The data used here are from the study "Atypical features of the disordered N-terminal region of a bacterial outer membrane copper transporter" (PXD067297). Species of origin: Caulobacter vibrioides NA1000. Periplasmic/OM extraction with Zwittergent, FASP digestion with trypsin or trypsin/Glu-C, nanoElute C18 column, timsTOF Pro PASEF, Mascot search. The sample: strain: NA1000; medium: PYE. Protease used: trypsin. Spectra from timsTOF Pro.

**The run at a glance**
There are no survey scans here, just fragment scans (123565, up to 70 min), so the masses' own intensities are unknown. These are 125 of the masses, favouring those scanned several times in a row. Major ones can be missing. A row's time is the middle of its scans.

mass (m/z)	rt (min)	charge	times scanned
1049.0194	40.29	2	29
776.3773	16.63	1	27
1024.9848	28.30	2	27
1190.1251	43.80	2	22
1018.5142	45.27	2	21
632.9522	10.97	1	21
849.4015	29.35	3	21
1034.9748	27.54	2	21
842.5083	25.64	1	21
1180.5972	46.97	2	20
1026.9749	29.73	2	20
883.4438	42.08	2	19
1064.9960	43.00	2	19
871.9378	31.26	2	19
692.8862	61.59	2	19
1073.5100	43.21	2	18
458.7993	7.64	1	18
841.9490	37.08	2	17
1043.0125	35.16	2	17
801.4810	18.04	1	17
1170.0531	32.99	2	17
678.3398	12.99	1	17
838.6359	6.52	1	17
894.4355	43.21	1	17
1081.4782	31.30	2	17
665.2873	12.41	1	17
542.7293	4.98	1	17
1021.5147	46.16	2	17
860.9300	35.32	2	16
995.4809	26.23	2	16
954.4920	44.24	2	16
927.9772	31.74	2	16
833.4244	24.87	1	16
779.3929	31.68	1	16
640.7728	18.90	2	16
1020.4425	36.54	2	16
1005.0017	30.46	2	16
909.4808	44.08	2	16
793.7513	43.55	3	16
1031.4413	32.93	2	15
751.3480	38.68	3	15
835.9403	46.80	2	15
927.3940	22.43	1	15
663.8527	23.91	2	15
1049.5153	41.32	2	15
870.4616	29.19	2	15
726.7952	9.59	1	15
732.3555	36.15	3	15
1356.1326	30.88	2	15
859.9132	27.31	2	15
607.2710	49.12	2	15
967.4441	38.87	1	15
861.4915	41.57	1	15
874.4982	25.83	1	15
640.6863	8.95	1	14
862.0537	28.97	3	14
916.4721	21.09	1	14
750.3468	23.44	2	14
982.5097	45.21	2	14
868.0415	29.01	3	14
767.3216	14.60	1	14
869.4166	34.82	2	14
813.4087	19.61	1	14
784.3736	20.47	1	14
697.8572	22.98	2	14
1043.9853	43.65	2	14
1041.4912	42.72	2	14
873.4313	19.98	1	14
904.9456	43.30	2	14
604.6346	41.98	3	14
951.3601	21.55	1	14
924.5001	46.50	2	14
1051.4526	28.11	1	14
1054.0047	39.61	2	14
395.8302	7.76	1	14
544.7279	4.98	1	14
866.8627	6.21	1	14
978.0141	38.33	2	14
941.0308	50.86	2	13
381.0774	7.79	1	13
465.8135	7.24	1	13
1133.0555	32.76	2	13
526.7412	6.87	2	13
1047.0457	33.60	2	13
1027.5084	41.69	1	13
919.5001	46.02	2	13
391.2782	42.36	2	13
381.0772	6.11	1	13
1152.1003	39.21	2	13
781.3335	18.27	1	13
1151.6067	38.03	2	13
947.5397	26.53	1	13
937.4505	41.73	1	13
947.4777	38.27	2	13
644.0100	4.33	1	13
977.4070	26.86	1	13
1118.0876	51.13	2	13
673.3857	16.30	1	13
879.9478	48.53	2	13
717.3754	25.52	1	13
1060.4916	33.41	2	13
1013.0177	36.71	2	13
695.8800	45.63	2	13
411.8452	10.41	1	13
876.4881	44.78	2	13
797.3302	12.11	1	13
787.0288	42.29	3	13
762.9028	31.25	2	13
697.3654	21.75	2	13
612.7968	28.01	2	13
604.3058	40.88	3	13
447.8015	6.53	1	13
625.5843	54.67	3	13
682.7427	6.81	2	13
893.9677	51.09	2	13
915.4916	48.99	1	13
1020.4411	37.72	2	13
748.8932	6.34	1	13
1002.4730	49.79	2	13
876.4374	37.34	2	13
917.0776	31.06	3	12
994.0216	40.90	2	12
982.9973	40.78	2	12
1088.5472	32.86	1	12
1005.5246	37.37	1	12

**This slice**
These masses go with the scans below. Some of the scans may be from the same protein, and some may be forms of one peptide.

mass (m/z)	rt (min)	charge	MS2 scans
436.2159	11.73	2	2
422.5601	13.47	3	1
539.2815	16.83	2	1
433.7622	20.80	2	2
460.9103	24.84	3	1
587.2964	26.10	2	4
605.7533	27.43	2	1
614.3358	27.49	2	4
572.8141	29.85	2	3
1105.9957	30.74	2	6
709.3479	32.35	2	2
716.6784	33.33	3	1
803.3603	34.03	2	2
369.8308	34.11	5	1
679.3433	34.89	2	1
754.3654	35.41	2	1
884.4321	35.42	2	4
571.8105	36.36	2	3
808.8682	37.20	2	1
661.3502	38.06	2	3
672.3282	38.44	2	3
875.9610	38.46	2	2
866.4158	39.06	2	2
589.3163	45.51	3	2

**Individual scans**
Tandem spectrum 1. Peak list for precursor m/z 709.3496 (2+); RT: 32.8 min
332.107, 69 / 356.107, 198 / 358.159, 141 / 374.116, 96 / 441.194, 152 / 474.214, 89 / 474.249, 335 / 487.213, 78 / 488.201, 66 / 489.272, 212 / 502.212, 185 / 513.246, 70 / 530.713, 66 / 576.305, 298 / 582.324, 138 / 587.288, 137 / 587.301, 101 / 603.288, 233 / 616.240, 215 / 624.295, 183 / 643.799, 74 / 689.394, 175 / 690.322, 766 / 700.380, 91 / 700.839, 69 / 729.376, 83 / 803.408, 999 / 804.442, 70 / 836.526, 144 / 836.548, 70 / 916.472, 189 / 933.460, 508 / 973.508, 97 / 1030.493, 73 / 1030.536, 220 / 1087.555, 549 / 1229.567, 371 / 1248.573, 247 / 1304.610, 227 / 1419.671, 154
Peak annotations: 474.249 y(4)+; 603.288 y(5)+; 690.322 y(6)+; 803.408 y(7)+; 973.508 y(9)+; 1030.536 y(10)+; 1087.555 y(11)+; 624.295 y(12)++; 1304.610 y(13)+; 502.212 b(6)+; 1229.567 y(12)-H2O+; 643.799 y(13)-H2O++; 474.214 a(6)+; 700.839 p-NH3++
Interpretation: IGC[+57.0215]GGGLLSEPMAR
Certainty: confident, 99%

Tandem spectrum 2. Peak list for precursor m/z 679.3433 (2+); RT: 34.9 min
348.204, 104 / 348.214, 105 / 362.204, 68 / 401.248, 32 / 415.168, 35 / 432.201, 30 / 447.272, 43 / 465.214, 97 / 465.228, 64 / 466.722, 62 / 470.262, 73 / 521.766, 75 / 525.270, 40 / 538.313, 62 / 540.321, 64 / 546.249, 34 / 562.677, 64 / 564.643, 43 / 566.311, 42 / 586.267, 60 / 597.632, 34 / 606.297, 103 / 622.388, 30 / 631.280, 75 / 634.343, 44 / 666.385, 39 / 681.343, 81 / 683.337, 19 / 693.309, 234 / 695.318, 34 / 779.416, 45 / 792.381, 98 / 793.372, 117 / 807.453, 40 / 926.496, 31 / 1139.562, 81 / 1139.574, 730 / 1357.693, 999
Peak annotations: 432.201 y(3)+; 546.249 y(4)+; 693.309 y(5)+; 792.381 y(6)+; 465.228 y(7)++; 521.766 y(8)++; 1139.574 y(9)+; 566.311 b(5)+; 926.496 b(8)+; 415.168 y(3)-NH3+; 538.313 a(5)+; 348.204 internal-PLH; 447.272 internal-PLHV
Interpretation: FAPLHVFNPC[+57.0215]R
Certainty: confident, 99%

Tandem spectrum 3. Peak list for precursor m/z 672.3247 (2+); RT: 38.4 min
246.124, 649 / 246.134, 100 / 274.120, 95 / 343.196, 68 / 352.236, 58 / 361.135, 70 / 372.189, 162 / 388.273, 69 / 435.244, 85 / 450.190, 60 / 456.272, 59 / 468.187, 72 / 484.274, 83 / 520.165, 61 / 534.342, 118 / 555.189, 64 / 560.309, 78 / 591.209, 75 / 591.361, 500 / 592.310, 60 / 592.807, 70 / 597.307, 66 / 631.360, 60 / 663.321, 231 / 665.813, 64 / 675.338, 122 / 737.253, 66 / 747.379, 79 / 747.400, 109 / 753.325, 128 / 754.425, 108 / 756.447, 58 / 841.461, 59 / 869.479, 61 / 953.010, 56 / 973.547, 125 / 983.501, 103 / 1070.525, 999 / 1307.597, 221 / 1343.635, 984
Peak annotations: 534.342 y(4)+; 591.361 y(5)+; 754.425 y(6)+; 983.501 y(8)+; 1070.525 y(9)+; 592.310 y(10)++; 274.120 b(2)+; 246.124 a(2)+; 663.321 p-H2O++; 1343.635 p+; 592.807 y(10)++ iso1
Interpretation: C[+57.0215]LSDNYGFLVR
Certainty: confident, 99%

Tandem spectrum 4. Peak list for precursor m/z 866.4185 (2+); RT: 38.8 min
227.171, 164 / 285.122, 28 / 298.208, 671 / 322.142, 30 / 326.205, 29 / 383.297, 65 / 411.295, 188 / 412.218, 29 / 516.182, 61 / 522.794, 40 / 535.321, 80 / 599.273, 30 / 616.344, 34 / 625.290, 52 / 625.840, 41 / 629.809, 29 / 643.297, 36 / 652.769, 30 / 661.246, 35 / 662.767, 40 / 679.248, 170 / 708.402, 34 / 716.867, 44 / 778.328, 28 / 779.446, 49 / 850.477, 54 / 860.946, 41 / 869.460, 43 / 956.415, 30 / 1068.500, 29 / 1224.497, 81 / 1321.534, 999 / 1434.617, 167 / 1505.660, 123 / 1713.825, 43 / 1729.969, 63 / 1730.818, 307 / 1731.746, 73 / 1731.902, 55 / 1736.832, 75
Peak annotations: 285.122 y(2)+; 516.182 y(4)+; 679.248 y(5)+; 778.328 y(6)+; 1224.497 y(10)+; 1321.534 y(11)+; 1434.617 y(12)+; 1505.660 y(13)+; 227.171 b(2)+; 298.208 b(3)+; 411.295 b(4)+; 661.246 y(5)-H2O+
Interpretation: LIALPDETTVYC[+57.0215]AHE
Certainty: confident, 99%

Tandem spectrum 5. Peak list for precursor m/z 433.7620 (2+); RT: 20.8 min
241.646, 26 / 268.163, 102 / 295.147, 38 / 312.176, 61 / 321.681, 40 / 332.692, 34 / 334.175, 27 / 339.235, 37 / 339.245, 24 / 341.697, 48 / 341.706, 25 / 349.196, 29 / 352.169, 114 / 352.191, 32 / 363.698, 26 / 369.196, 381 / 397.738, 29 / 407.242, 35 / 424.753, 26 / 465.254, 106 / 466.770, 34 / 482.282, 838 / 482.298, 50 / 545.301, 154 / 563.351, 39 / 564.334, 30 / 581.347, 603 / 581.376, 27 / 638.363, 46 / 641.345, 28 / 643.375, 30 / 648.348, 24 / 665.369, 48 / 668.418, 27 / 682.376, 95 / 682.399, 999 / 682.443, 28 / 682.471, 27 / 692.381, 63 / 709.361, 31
Peak annotations: 312.176 y(2)+; 369.196 y(3)+; 482.282 y(4)+; 241.646 y(4)++; 581.347 y(5)+; 682.399 y(6)+; 341.706 y(6)++; 295.147 y(2)-NH3+; 352.169 y(3)-NH3+; 465.254 y(4)-NH3+; 564.334 y(5)-NH3+; 665.369 y(6)-NH3+; 332.692 y(6)-H2O++; 268.163 b(3)-H2O+; 424.753 p-H2O++; 407.242 internal-VIGH
Interpretation: ALTVIGHR
Certainty: confident, 99%

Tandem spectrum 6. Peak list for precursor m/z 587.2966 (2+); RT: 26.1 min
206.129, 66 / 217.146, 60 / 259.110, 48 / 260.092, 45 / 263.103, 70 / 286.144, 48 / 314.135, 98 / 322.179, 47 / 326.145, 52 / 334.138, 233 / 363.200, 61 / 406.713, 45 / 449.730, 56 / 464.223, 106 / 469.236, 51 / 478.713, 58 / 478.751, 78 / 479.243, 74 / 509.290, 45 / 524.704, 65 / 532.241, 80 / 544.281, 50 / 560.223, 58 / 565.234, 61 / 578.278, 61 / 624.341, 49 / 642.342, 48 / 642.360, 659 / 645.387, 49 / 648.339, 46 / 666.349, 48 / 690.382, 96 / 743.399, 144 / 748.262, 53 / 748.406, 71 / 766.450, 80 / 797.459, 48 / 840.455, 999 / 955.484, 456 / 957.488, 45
Peak annotations: 642.360 y(5)+; 743.399 y(6)+; 840.455 y(7)+; 955.484 y(8)+; 334.138 b(3)+; 532.241 b(5)+; 624.341 y(5)-H2O+; 363.200 y(6)-H2O++; 469.236 y(8)-H2O++; 263.103 internal-FD; 314.135 internal-DPT; 666.349 internal-PTPEQI
Interpretation: AFDPTPEQIR
Certainty: fairly confident, 85%

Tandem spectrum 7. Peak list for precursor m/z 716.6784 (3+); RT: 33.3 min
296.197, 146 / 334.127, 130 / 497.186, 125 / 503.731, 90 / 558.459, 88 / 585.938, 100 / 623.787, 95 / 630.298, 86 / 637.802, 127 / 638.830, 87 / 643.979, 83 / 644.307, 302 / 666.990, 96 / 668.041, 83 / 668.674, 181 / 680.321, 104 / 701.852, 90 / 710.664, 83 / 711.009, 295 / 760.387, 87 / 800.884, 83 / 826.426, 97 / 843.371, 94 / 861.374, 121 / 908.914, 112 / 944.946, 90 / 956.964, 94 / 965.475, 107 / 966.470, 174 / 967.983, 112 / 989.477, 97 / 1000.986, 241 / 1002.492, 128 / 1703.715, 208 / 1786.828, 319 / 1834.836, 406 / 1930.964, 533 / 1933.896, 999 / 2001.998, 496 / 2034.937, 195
Peak annotations: 334.127 y(3)+; 497.186 y(4)+; 861.374 y(16)++; 1834.836 y(17)+; 1933.896 y(18)+; 2034.937 y(19)+; 826.426 b(16)++; 965.475 b(18)++; 1000.986 b(19)++; 1703.715 y(16)-H2O+; 908.914 y(17)-H2O++; 296.197 b(3)-H2O+; 710.664 p-H2O+++; 711.009 p-NH3+++
Interpretation: LTVIDTGGHTLGHVSYYDAE
Certainty: fairly confident, 90%

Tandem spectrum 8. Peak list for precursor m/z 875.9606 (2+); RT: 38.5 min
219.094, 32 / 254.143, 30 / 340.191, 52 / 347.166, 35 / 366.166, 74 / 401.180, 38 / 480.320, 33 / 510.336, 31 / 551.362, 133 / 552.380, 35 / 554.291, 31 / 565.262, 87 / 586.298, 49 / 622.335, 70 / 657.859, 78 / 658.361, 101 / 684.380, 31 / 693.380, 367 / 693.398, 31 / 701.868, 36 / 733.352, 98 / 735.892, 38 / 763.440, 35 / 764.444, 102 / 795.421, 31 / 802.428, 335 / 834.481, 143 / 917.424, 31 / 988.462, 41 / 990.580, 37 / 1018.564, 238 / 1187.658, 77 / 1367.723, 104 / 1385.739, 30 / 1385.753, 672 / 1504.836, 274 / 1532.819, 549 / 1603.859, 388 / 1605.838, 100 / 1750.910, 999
Peak annotations: 219.094 y(2)+; 366.166 y(3)+; 565.262 y(5)+; 733.352 y(7)+; 917.424 y(9)+; 988.462 y(10)+; 551.362 b(5)+; 763.440 b(7)+; 834.481 b(8)+; 1018.564 b(10)+; 657.859 b(13)++; 1385.753 b(14)+; 693.380 b(14)++; 1532.819 b(15)+; 1603.859 b(16)+; 802.428 b(16)++; 1367.723 b(14)-H2O+; 684.380 b(14)-H2O++; 1750.910 p+; 586.298 internal-PAQAFA; 658.361 b(13)++ iso1
Interpretation: APLLRPDAPSPAQAFAE
Certainty: confident, 99%

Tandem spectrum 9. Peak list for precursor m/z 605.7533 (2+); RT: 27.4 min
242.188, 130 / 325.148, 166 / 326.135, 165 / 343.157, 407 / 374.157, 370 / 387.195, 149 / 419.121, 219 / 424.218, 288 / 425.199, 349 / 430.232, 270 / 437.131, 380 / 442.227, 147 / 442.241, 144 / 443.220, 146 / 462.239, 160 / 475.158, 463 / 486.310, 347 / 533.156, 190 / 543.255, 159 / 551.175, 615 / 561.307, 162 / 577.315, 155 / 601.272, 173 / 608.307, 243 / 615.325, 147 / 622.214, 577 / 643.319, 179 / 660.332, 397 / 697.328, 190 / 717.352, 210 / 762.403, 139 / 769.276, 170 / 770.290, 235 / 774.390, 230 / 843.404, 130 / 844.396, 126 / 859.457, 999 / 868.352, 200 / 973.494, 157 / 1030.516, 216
Peak annotations: 437.131 y(3)+; 551.175 y(5)+; 622.214 y(6)+; 769.276 y(7)+; 868.352 y(8)+; 343.157 b(3)+; 442.227 b(4)+; 660.332 b(6)+; 717.352 b(7)+; 774.390 b(8)+; 419.121 y(3)-H2O+; 533.156 y(5)-H2O+; 325.148 b(3)-H2O+; 326.135 b(3)-NH3+; 424.218 b(4)-H2O+; 425.199 b(4)-NH3+; 643.319 b(6)-NH3+
Interpretation: QDVVFAGGC[+57.0215]EE
Certainty: confident, 99%

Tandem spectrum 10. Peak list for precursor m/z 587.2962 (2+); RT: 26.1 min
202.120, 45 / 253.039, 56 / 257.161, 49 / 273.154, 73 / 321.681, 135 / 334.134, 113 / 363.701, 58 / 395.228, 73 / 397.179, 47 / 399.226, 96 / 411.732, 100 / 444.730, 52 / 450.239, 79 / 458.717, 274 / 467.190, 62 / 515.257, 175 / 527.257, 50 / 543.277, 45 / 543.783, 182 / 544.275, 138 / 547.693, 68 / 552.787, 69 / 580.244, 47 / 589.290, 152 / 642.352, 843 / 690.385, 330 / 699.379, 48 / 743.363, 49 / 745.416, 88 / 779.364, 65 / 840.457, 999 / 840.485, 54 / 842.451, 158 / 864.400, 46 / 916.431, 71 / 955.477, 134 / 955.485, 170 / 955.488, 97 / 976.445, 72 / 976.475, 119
The same precursor as scan 6 and at about the same time. Shared peaks include that scan's b(3)+, y(5)+, y(7)+ and y(8)+.
Peak annotations: 642.352 y(5)+; 321.681 y(5)++; 840.457 y(7)+; 955.485 y(8)+; 334.134 b(3)+; 411.732 y(7)-H2O++; 543.277 y(9)-NH3++
Interpretation: AFDPTPEQIR
Certainty: tentative, 50%

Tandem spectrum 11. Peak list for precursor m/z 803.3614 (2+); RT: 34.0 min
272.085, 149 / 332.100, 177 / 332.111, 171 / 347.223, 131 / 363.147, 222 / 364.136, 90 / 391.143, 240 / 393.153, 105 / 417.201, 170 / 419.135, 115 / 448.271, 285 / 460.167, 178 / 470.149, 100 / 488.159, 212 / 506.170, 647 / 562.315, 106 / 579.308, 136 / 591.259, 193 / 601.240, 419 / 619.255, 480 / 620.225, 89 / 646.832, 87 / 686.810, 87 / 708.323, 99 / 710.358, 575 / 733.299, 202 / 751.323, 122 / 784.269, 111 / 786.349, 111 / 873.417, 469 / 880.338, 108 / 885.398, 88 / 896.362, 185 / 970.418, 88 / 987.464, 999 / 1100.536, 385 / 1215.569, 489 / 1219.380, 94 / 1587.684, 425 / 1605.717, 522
Peak annotations: 347.223 y(3)+; 448.271 y(4)+; 579.308 y(5)+; 710.358 y(6)+; 873.417 y(7)+; 987.464 y(8)+; 1100.536 y(9)+; 1215.569 y(10)+; 391.143 b(4)+; 506.170 b(5)+; 619.255 b(6)+; 733.299 b(7)+; 896.362 b(8)+; 970.418 y(8)-NH3+; 751.323 y(13)-NH3++; 272.085 b(3)-H2O+; 488.159 b(5)-H2O+; 601.240 b(6)-H2O+; 363.147 a(4)+; 591.259 a(6)+; 364.136 internal-MMT
Interpretation: SSDTDINYMMTVTK
Certainty: confident, 99%

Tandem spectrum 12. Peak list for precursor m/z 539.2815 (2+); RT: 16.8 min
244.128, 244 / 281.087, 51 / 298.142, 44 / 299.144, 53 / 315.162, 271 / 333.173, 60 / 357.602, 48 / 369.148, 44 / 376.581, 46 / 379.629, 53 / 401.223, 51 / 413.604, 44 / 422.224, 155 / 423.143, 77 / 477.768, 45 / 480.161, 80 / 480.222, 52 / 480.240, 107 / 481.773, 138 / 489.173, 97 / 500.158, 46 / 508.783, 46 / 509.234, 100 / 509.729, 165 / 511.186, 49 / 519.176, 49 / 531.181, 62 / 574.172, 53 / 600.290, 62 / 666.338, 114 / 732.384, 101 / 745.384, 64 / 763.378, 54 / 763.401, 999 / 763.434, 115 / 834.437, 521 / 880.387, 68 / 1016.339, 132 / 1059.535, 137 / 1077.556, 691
Peak annotations: 422.224 y(4)+; 666.338 y(6)+; 763.401 y(7)+; 834.437 y(8)+; 481.773 y(9)++; 244.128 b(2)+; 315.162 b(3)+; 745.384 y(7)-H2O+; 298.142 b(3)-NH3+; 1077.556 p+
Interpretation: DKAPMISSTK
Certainty: confident, 99%

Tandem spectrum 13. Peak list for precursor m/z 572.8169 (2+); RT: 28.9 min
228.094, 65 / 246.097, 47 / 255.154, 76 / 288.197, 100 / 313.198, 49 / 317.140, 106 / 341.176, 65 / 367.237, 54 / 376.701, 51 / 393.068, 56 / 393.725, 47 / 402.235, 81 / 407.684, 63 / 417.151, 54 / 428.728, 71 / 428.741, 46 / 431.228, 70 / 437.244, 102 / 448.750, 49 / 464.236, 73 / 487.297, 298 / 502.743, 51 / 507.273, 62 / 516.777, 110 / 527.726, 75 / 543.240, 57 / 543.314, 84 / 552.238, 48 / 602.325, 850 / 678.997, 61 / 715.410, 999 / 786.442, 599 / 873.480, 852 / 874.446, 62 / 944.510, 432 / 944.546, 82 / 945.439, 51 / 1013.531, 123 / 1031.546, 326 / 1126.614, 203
Peak annotations: 487.297 y(4)+; 602.325 y(5)+; 715.410 y(6)+; 786.442 y(7)+; 393.725 y(7)++; 873.480 y(8)+; 437.244 y(8)++; 944.510 y(9)+; 1031.546 y(10)+; 543.314 b(6)+; 428.728 y(8)-NH3++; 1013.531 y(10)-H2O+; 507.273 y(10)-H2O++; 341.176 b(4)-H2O+
Interpretation: LSASAIDAQLR
Certainty: confident, 99%

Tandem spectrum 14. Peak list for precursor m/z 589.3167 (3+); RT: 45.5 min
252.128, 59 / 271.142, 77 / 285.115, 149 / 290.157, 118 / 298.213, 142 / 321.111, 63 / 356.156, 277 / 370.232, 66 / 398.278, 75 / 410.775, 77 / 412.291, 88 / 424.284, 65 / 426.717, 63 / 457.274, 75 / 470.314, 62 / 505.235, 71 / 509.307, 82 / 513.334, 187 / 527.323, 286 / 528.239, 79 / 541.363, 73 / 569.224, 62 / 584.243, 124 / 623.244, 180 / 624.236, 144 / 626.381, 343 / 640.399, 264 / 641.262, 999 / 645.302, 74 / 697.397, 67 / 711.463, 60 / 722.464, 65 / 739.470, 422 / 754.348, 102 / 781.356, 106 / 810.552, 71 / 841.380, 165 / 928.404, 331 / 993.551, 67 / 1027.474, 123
Peak annotations: 285.115 y(2)+; 356.156 y(3)+; 584.243 y(5)+; 641.262 y(6)+; 754.348 y(7)+; 841.380 y(8)+; 928.404 y(9)+; 1027.474 y(10)+; 298.213 b(3)+; 626.381 b(7)+; 739.470 b(8)+; 623.244 y(6)-H2O+; 624.236 y(6)-NH3+; 505.235 y(10)-H2O++
Interpretation: VVVTGLGIVSSIGNNAHE
Certainty: confident, 99%

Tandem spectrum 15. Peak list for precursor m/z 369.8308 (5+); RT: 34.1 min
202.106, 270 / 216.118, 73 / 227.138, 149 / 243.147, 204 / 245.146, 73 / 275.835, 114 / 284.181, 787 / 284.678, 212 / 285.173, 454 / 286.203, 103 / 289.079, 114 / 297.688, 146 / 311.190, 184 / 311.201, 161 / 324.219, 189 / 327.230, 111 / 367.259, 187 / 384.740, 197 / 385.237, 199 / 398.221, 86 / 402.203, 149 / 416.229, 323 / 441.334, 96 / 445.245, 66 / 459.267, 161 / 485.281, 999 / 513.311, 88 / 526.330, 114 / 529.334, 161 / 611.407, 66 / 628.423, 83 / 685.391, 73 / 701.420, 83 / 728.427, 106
Peak annotations: none made
Interpretation: none found

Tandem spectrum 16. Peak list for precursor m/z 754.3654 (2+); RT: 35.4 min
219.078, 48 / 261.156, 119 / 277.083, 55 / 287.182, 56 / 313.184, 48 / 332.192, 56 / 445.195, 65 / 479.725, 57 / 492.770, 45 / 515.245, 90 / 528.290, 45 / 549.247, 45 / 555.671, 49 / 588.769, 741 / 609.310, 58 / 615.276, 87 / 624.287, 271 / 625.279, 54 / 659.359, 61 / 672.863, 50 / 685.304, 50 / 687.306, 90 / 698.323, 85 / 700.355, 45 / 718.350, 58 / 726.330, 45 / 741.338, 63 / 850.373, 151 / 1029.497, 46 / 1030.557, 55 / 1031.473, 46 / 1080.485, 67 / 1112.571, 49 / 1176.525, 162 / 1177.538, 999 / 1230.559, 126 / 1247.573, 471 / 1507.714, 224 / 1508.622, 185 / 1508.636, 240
Peak annotations: 687.306 y(6)+; 850.373 y(7)+; 1176.525 y(11)+; 588.769 y(11)++; 1247.573 y(12)+; 624.287 y(12)++; 261.156 b(2)+; 332.192 b(3)+; 1029.497 b(10)+; 277.083 y(2)-H2O+; 615.276 y(12)-H2O++; 1507.714 p+; 219.078 internal-AM[+15.9949]
Interpretation: FLAPGTAYAHIAM[+15.9949]E
Certainty: leaning, 75%

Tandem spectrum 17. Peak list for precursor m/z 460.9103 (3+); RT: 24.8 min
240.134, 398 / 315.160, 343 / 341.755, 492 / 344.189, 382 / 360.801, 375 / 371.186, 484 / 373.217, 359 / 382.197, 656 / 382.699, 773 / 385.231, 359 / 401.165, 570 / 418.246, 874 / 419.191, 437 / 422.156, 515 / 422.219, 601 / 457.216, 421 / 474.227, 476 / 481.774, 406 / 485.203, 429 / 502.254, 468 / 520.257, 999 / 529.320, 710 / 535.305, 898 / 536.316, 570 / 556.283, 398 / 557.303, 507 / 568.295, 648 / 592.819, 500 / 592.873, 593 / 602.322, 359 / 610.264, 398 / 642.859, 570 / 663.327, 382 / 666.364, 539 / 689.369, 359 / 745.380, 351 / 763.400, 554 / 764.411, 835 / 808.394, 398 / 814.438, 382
Peak annotations: 422.219 y(4)+; 535.305 y(5)+; 763.400 y(7)+; 382.197 y(7)++; 481.774 y(9)++; 419.191 b(4)+; 745.380 y(7)-H2O+
Interpretation: VFGDKAPMISSTK
Certainty: tentative, 50%

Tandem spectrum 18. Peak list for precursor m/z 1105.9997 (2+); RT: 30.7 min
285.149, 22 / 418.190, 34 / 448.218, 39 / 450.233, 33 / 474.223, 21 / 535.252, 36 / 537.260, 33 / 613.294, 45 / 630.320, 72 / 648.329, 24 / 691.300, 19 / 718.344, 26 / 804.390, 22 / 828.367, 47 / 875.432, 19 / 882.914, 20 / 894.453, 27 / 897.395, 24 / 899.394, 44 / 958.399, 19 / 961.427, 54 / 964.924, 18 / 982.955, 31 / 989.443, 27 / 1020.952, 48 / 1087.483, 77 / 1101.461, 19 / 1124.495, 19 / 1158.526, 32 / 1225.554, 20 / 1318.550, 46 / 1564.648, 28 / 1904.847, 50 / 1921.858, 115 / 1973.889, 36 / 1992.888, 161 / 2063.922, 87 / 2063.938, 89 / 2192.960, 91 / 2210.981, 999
Peak annotations: 418.190 y(5)+; 691.300 y(7)+; 828.367 y(8)+; 899.394 y(9)+; 1087.483 y(11)+; 1158.526 y(12)+; 1318.550 y(13)+; 1020.952 y(20)++; 448.218 b(4)+; 535.252 b(5)+; 648.329 b(6)+; 1124.495 b(11)+; 1225.554 b(12)+; 897.395 b(17)++; 1921.858 b(19)+; 961.427 b(19)++; 1992.888 b(20)+; 2063.922 b(21)+; 630.320 b(6)-H2O+; 718.344 b(7)-NH3+; 804.390 b(8)-H2O+; 875.432 b(9)-H2O+; 1904.847 b(19)-NH3+; 2210.981 p+
Interpretation: GINYSISSAC[+57.0215]ATSAHC[+57.0215]IGAAAE
Certainty: confident, 99%

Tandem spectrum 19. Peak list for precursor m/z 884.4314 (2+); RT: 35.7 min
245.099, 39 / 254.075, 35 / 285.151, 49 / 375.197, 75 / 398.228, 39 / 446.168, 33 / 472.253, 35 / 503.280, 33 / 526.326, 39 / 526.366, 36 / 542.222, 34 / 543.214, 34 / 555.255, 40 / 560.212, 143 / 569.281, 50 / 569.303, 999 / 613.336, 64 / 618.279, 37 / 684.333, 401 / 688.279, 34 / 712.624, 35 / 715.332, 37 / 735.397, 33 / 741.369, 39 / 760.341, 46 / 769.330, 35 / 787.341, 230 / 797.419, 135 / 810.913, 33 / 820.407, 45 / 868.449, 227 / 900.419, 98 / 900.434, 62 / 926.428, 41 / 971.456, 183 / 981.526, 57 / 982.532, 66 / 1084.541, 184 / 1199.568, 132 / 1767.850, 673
Peak annotations: 375.197 y(3)+; 472.253 y(4)+; 569.303 y(5)+; 684.333 y(6)+; 797.419 y(7)+; 868.449 y(8)+; 981.526 y(9)+; 285.151 b(4)+; 560.212 b(6)+; 688.279 b(7)+; 787.341 b(8)+; 900.419 b(9)+; 971.456 b(10)+; 1084.541 b(11)+; 1199.568 b(12)+; 810.913 b(16)++; 769.330 b(8)-H2O+; 446.168 internal-IGC[+57.0215]D; 982.532 y(9)+ iso1
Interpretation: GGIGC[+57.0215]DQVIAIDPPRAE
Certainty: confident, 99%

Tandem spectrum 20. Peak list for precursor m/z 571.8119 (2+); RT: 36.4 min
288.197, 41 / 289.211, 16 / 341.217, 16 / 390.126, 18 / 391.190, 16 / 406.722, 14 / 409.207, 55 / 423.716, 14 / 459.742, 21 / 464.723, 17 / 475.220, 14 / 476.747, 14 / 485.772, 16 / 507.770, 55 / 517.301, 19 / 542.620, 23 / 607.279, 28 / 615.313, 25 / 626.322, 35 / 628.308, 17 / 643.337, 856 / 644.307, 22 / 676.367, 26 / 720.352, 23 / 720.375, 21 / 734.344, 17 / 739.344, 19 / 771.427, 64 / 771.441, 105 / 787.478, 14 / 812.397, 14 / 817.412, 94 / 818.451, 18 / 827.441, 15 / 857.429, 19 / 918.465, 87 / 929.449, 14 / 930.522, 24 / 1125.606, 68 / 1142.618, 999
Peak annotations: 288.197 y(2)+; 643.337 y(5)+; 771.441 y(6)+; 626.322 y(5)-NH3+; 1142.618 p+
Interpretation: [-17.0265]-QFLKPEELR
Certainty: leaning, 80%

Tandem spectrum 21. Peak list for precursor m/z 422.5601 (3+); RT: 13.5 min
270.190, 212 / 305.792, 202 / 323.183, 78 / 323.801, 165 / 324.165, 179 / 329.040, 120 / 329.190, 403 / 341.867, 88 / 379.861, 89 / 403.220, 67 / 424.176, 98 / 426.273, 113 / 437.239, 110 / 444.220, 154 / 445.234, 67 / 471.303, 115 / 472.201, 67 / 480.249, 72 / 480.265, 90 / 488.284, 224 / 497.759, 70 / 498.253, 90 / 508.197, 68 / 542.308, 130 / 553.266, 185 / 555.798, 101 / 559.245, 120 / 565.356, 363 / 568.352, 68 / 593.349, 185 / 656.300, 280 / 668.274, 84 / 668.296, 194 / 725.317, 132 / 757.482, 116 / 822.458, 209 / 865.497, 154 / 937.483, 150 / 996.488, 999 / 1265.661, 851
Peak annotations: 329.190 y(3)+; 444.220 y(4)+; 559.245 y(5)+; 656.300 y(6)+; 996.488 y(9)+; 270.190 b(2)+; 822.458 b(7)+; 937.483 b(8)+; 497.759 b(9)++; 593.349 b(5)-NH3+; 403.220 b(7)-NH3++; 668.296 internal-PSRPDD
Interpretation: LRPSRPDDGPR
Certainty: confident, 99%

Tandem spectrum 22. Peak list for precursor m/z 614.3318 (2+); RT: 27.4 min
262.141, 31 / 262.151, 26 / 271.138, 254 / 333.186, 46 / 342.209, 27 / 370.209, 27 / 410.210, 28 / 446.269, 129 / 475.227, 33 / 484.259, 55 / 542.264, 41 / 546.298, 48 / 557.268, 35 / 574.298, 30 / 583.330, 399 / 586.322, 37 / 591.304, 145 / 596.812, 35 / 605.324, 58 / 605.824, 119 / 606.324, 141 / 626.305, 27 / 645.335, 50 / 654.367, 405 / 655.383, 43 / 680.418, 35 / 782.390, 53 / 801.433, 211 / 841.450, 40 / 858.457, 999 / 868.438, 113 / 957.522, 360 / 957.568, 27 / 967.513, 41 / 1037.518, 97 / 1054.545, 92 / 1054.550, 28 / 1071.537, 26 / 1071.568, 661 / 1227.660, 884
Peak annotations: 262.151 y(2)+; 333.186 y(3)+; 446.269 y(4)+; 583.330 y(5)+; 654.367 y(6)+; 801.433 y(7)+; 858.457 y(8)+; 957.522 y(9)+; 1071.568 y(10)+; 271.138 b(3)+; 370.209 b(4)+; 574.298 b(6)+; 645.335 b(7)+; 782.390 b(8)+; 1054.545 y(10)-NH3+; 557.268 b(6)-NH3+; 546.298 a(6)+; 605.324 p-H2O++; 605.824 p-NH3++; 1227.660 p+; 606.324 p-NH3++ iso1
Interpretation: GVNVGFAHIASR
Certainty: confident, 99%

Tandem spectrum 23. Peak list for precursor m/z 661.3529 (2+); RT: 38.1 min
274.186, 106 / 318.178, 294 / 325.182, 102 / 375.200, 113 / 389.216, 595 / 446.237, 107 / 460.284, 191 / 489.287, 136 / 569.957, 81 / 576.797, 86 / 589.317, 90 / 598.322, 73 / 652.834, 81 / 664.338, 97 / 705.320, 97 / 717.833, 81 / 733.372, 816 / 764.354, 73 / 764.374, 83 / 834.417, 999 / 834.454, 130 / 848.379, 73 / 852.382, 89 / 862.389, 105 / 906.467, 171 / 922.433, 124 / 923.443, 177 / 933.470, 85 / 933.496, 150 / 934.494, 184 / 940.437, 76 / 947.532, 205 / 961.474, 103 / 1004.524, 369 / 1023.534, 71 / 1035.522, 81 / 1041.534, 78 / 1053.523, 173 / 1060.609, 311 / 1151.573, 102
Peak annotations: 733.372 y(7)+; 834.417 y(8)+; 933.496 y(9)+; 1004.524 y(10)+; 1151.573 y(11)+; 318.178 b(3)+; 389.216 b(4)+; 652.834 p-NH3++; 375.200 internal-GFAV
Interpretation: LGFAVTAIDASEK
Certainty: fairly confident, 90%

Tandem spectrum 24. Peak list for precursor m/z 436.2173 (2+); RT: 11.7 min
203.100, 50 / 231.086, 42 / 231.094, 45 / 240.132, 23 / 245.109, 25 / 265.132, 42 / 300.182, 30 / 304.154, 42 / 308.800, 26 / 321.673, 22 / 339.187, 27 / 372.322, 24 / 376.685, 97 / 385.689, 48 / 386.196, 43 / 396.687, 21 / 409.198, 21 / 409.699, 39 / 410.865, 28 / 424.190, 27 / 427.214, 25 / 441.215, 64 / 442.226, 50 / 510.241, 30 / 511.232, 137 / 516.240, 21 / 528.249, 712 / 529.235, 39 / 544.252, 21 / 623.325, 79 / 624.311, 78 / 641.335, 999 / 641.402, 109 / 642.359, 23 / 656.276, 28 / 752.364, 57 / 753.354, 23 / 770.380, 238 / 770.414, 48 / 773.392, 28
Peak annotations: 304.154 y(2)+; 441.215 y(3)+; 528.249 y(4)+; 641.335 y(5)+; 770.380 y(6)+; 385.689 y(6)++; 231.094 b(2)+; 424.190 y(3)-NH3+; 510.241 y(4)-H2O+; 511.232 y(4)-NH3+; 623.325 y(5)-H2O+; 624.311 y(5)-NH3+; 752.364 y(6)-H2O+; 753.354 y(6)-NH3+; 376.685 y(6)-H2O++; 203.100 a(2)+; 427.214 p-H2O++
Interpretation: TELSHER
Certainty: tentative, 50%
Next best: TEISHER - tentative, 50%
I/L variants: identical fragment masses.

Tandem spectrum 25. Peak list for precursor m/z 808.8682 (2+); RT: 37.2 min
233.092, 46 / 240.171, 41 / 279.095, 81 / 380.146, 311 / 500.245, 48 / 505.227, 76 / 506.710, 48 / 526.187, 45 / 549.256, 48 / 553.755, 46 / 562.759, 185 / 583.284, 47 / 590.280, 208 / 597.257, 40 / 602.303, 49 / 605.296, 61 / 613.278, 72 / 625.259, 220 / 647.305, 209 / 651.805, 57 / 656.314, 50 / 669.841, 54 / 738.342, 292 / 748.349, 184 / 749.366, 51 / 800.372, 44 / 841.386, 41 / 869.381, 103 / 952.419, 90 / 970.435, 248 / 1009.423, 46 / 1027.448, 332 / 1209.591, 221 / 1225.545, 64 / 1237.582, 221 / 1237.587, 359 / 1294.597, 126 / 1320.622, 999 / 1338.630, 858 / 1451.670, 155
Peak annotations: 380.146 y(3)+; 590.280 y(5)+; 647.305 y(6)+; 748.349 y(7)+; 526.187 b(5)+; 625.259 b(6)+; 738.342 b(7)+; 869.381 b(8)+; 970.435 b(9)+; 1027.448 b(10)+; 562.759 b(11)++; 1237.587 b(12)+; 1338.630 b(13)+; 952.419 b(9)-H2O+; 1009.423 b(10)-H2O+; 505.227 b(10)-H2O++; 553.755 b(11)-H2O++; 1320.622 b(13)-H2O+; 1451.670 b(14)-H2O+; 597.257 a(6)+; 841.386 a(8)+; 1209.591 a(12)+
Interpretation: ESDGHVIMTGPITME
Certainty: confident, 99%

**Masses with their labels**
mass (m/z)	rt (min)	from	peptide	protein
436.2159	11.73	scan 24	TELSHER (I or L uncertain)	3-oxoacyl-[acyl-carrier-protein] synthase 1 (A0A0H3CCM3)
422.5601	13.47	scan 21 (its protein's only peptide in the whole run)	LRPSRPDDGPR	Acetyltransferase, GNAT family (A0A0H3CBV0) (rests on one peptide)
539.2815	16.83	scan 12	DKAPMISSTK	3-oxoacyl-[acyl-carrier-protein] synthase 1 (A0A0H3CCM3)
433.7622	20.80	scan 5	ALTVIGHR	Glycerophosphoryl diester phosphodiesterase (A0A0H3C9X0)
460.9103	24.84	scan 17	VFGDKAPMISSTK (only a guess)	3-oxoacyl-[acyl-carrier-protein] synthase 1 (A0A0H3CCM3), if the peptide is right
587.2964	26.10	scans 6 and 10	AFDPTPEQIR	dapF
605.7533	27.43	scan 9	QDVVFAGGC[+57.0215]EE	3-oxoacyl-[acyl-carrier-protein] synthase 1 (A0A0H3CCM3)
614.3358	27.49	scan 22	GVNVGFAHIASR	dapF
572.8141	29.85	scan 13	LSASAIDAQLR	cpaM
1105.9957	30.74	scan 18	GINYSISSAC[+57.0215]ATSAHC[+57.0215]IGAAAE	3-oxoacyl-[acyl-carrier-protein] synthase 1 (A0A0H3CCM3)
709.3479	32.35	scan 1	IGC[+57.0215]GGGLLSEPMAR	ubiG
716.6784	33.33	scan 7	LTVIDTGGHTLGHVSYYDAE	gloB
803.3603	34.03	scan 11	SSDTDINYMMTVTK	ubiG
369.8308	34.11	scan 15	unassigned	-
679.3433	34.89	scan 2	FAPLHVFNPC[+57.0215]R	ubiG
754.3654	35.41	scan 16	FLAPGTAYAHIAM[+15.9949]E (uncertain)	3-oxoacyl-[acyl-carrier-protein] synthase 1 (A0A0H3CCM3), if the peptide is right
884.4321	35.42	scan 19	GGIGC[+57.0215]DQVIAIDPPRAE	dapF
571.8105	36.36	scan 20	[-17.0265]-QFLKPEELR (uncertain)	ubiG, if the peptide is right
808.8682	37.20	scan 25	ESDGHVIMTGPITME	dapF
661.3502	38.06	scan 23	LGFAVTAIDASEK	ubiG
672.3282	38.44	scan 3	C[+57.0215]LSDNYGFLVR	gloB
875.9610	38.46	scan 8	APLLRPDAPSPAQAFAE	gloB
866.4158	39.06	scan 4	LIALPDETTVYC[+57.0215]AHE	gloB
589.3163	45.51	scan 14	VVVTGLGIVSSIGNNAHE	3-oxoacyl-[acyl-carrier-protein] synthase 1 (A0A0H3CCM3)

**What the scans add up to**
- Scans 1, 2, 11 and 23: 4 peptides of Ubiquinone biosynthesis O-methyltransferase (ubiG, B8H209). These scans cover residues 35-45, 75-101 and 238-251 of its 252 residues. Scan 20 may belong here too.
- Scans 3, 4, 7 and 8: 4 peptides of Hydroxyacylglutathione hydrolase (gloB, A0A0H3C4Z8). These scans cover residues 10-20, 105-124, 157-171 and 223-239 of its 249 residues.
- Scans 6, 19, 22 and 25: 4 peptides of Diaminopimelate epimerase (dapF, B8GVW2). These scans cover residues 24-33, 45-61, 198-209 and 263-277 of its 288 residues. Scan 10 may belong here too.
- Scans 9, 12, 14, 18 and 24: 5 peptides of 3-oxoacyl-[acyl-carrier-protein] synthase 1 (CCNA_03835, A0A0H3CCM3). These scans cover residues 4-21, 91-97, 152-173, 180-190 and 318-327 of its 403 residues. Scans 16 and 17 may belong here too.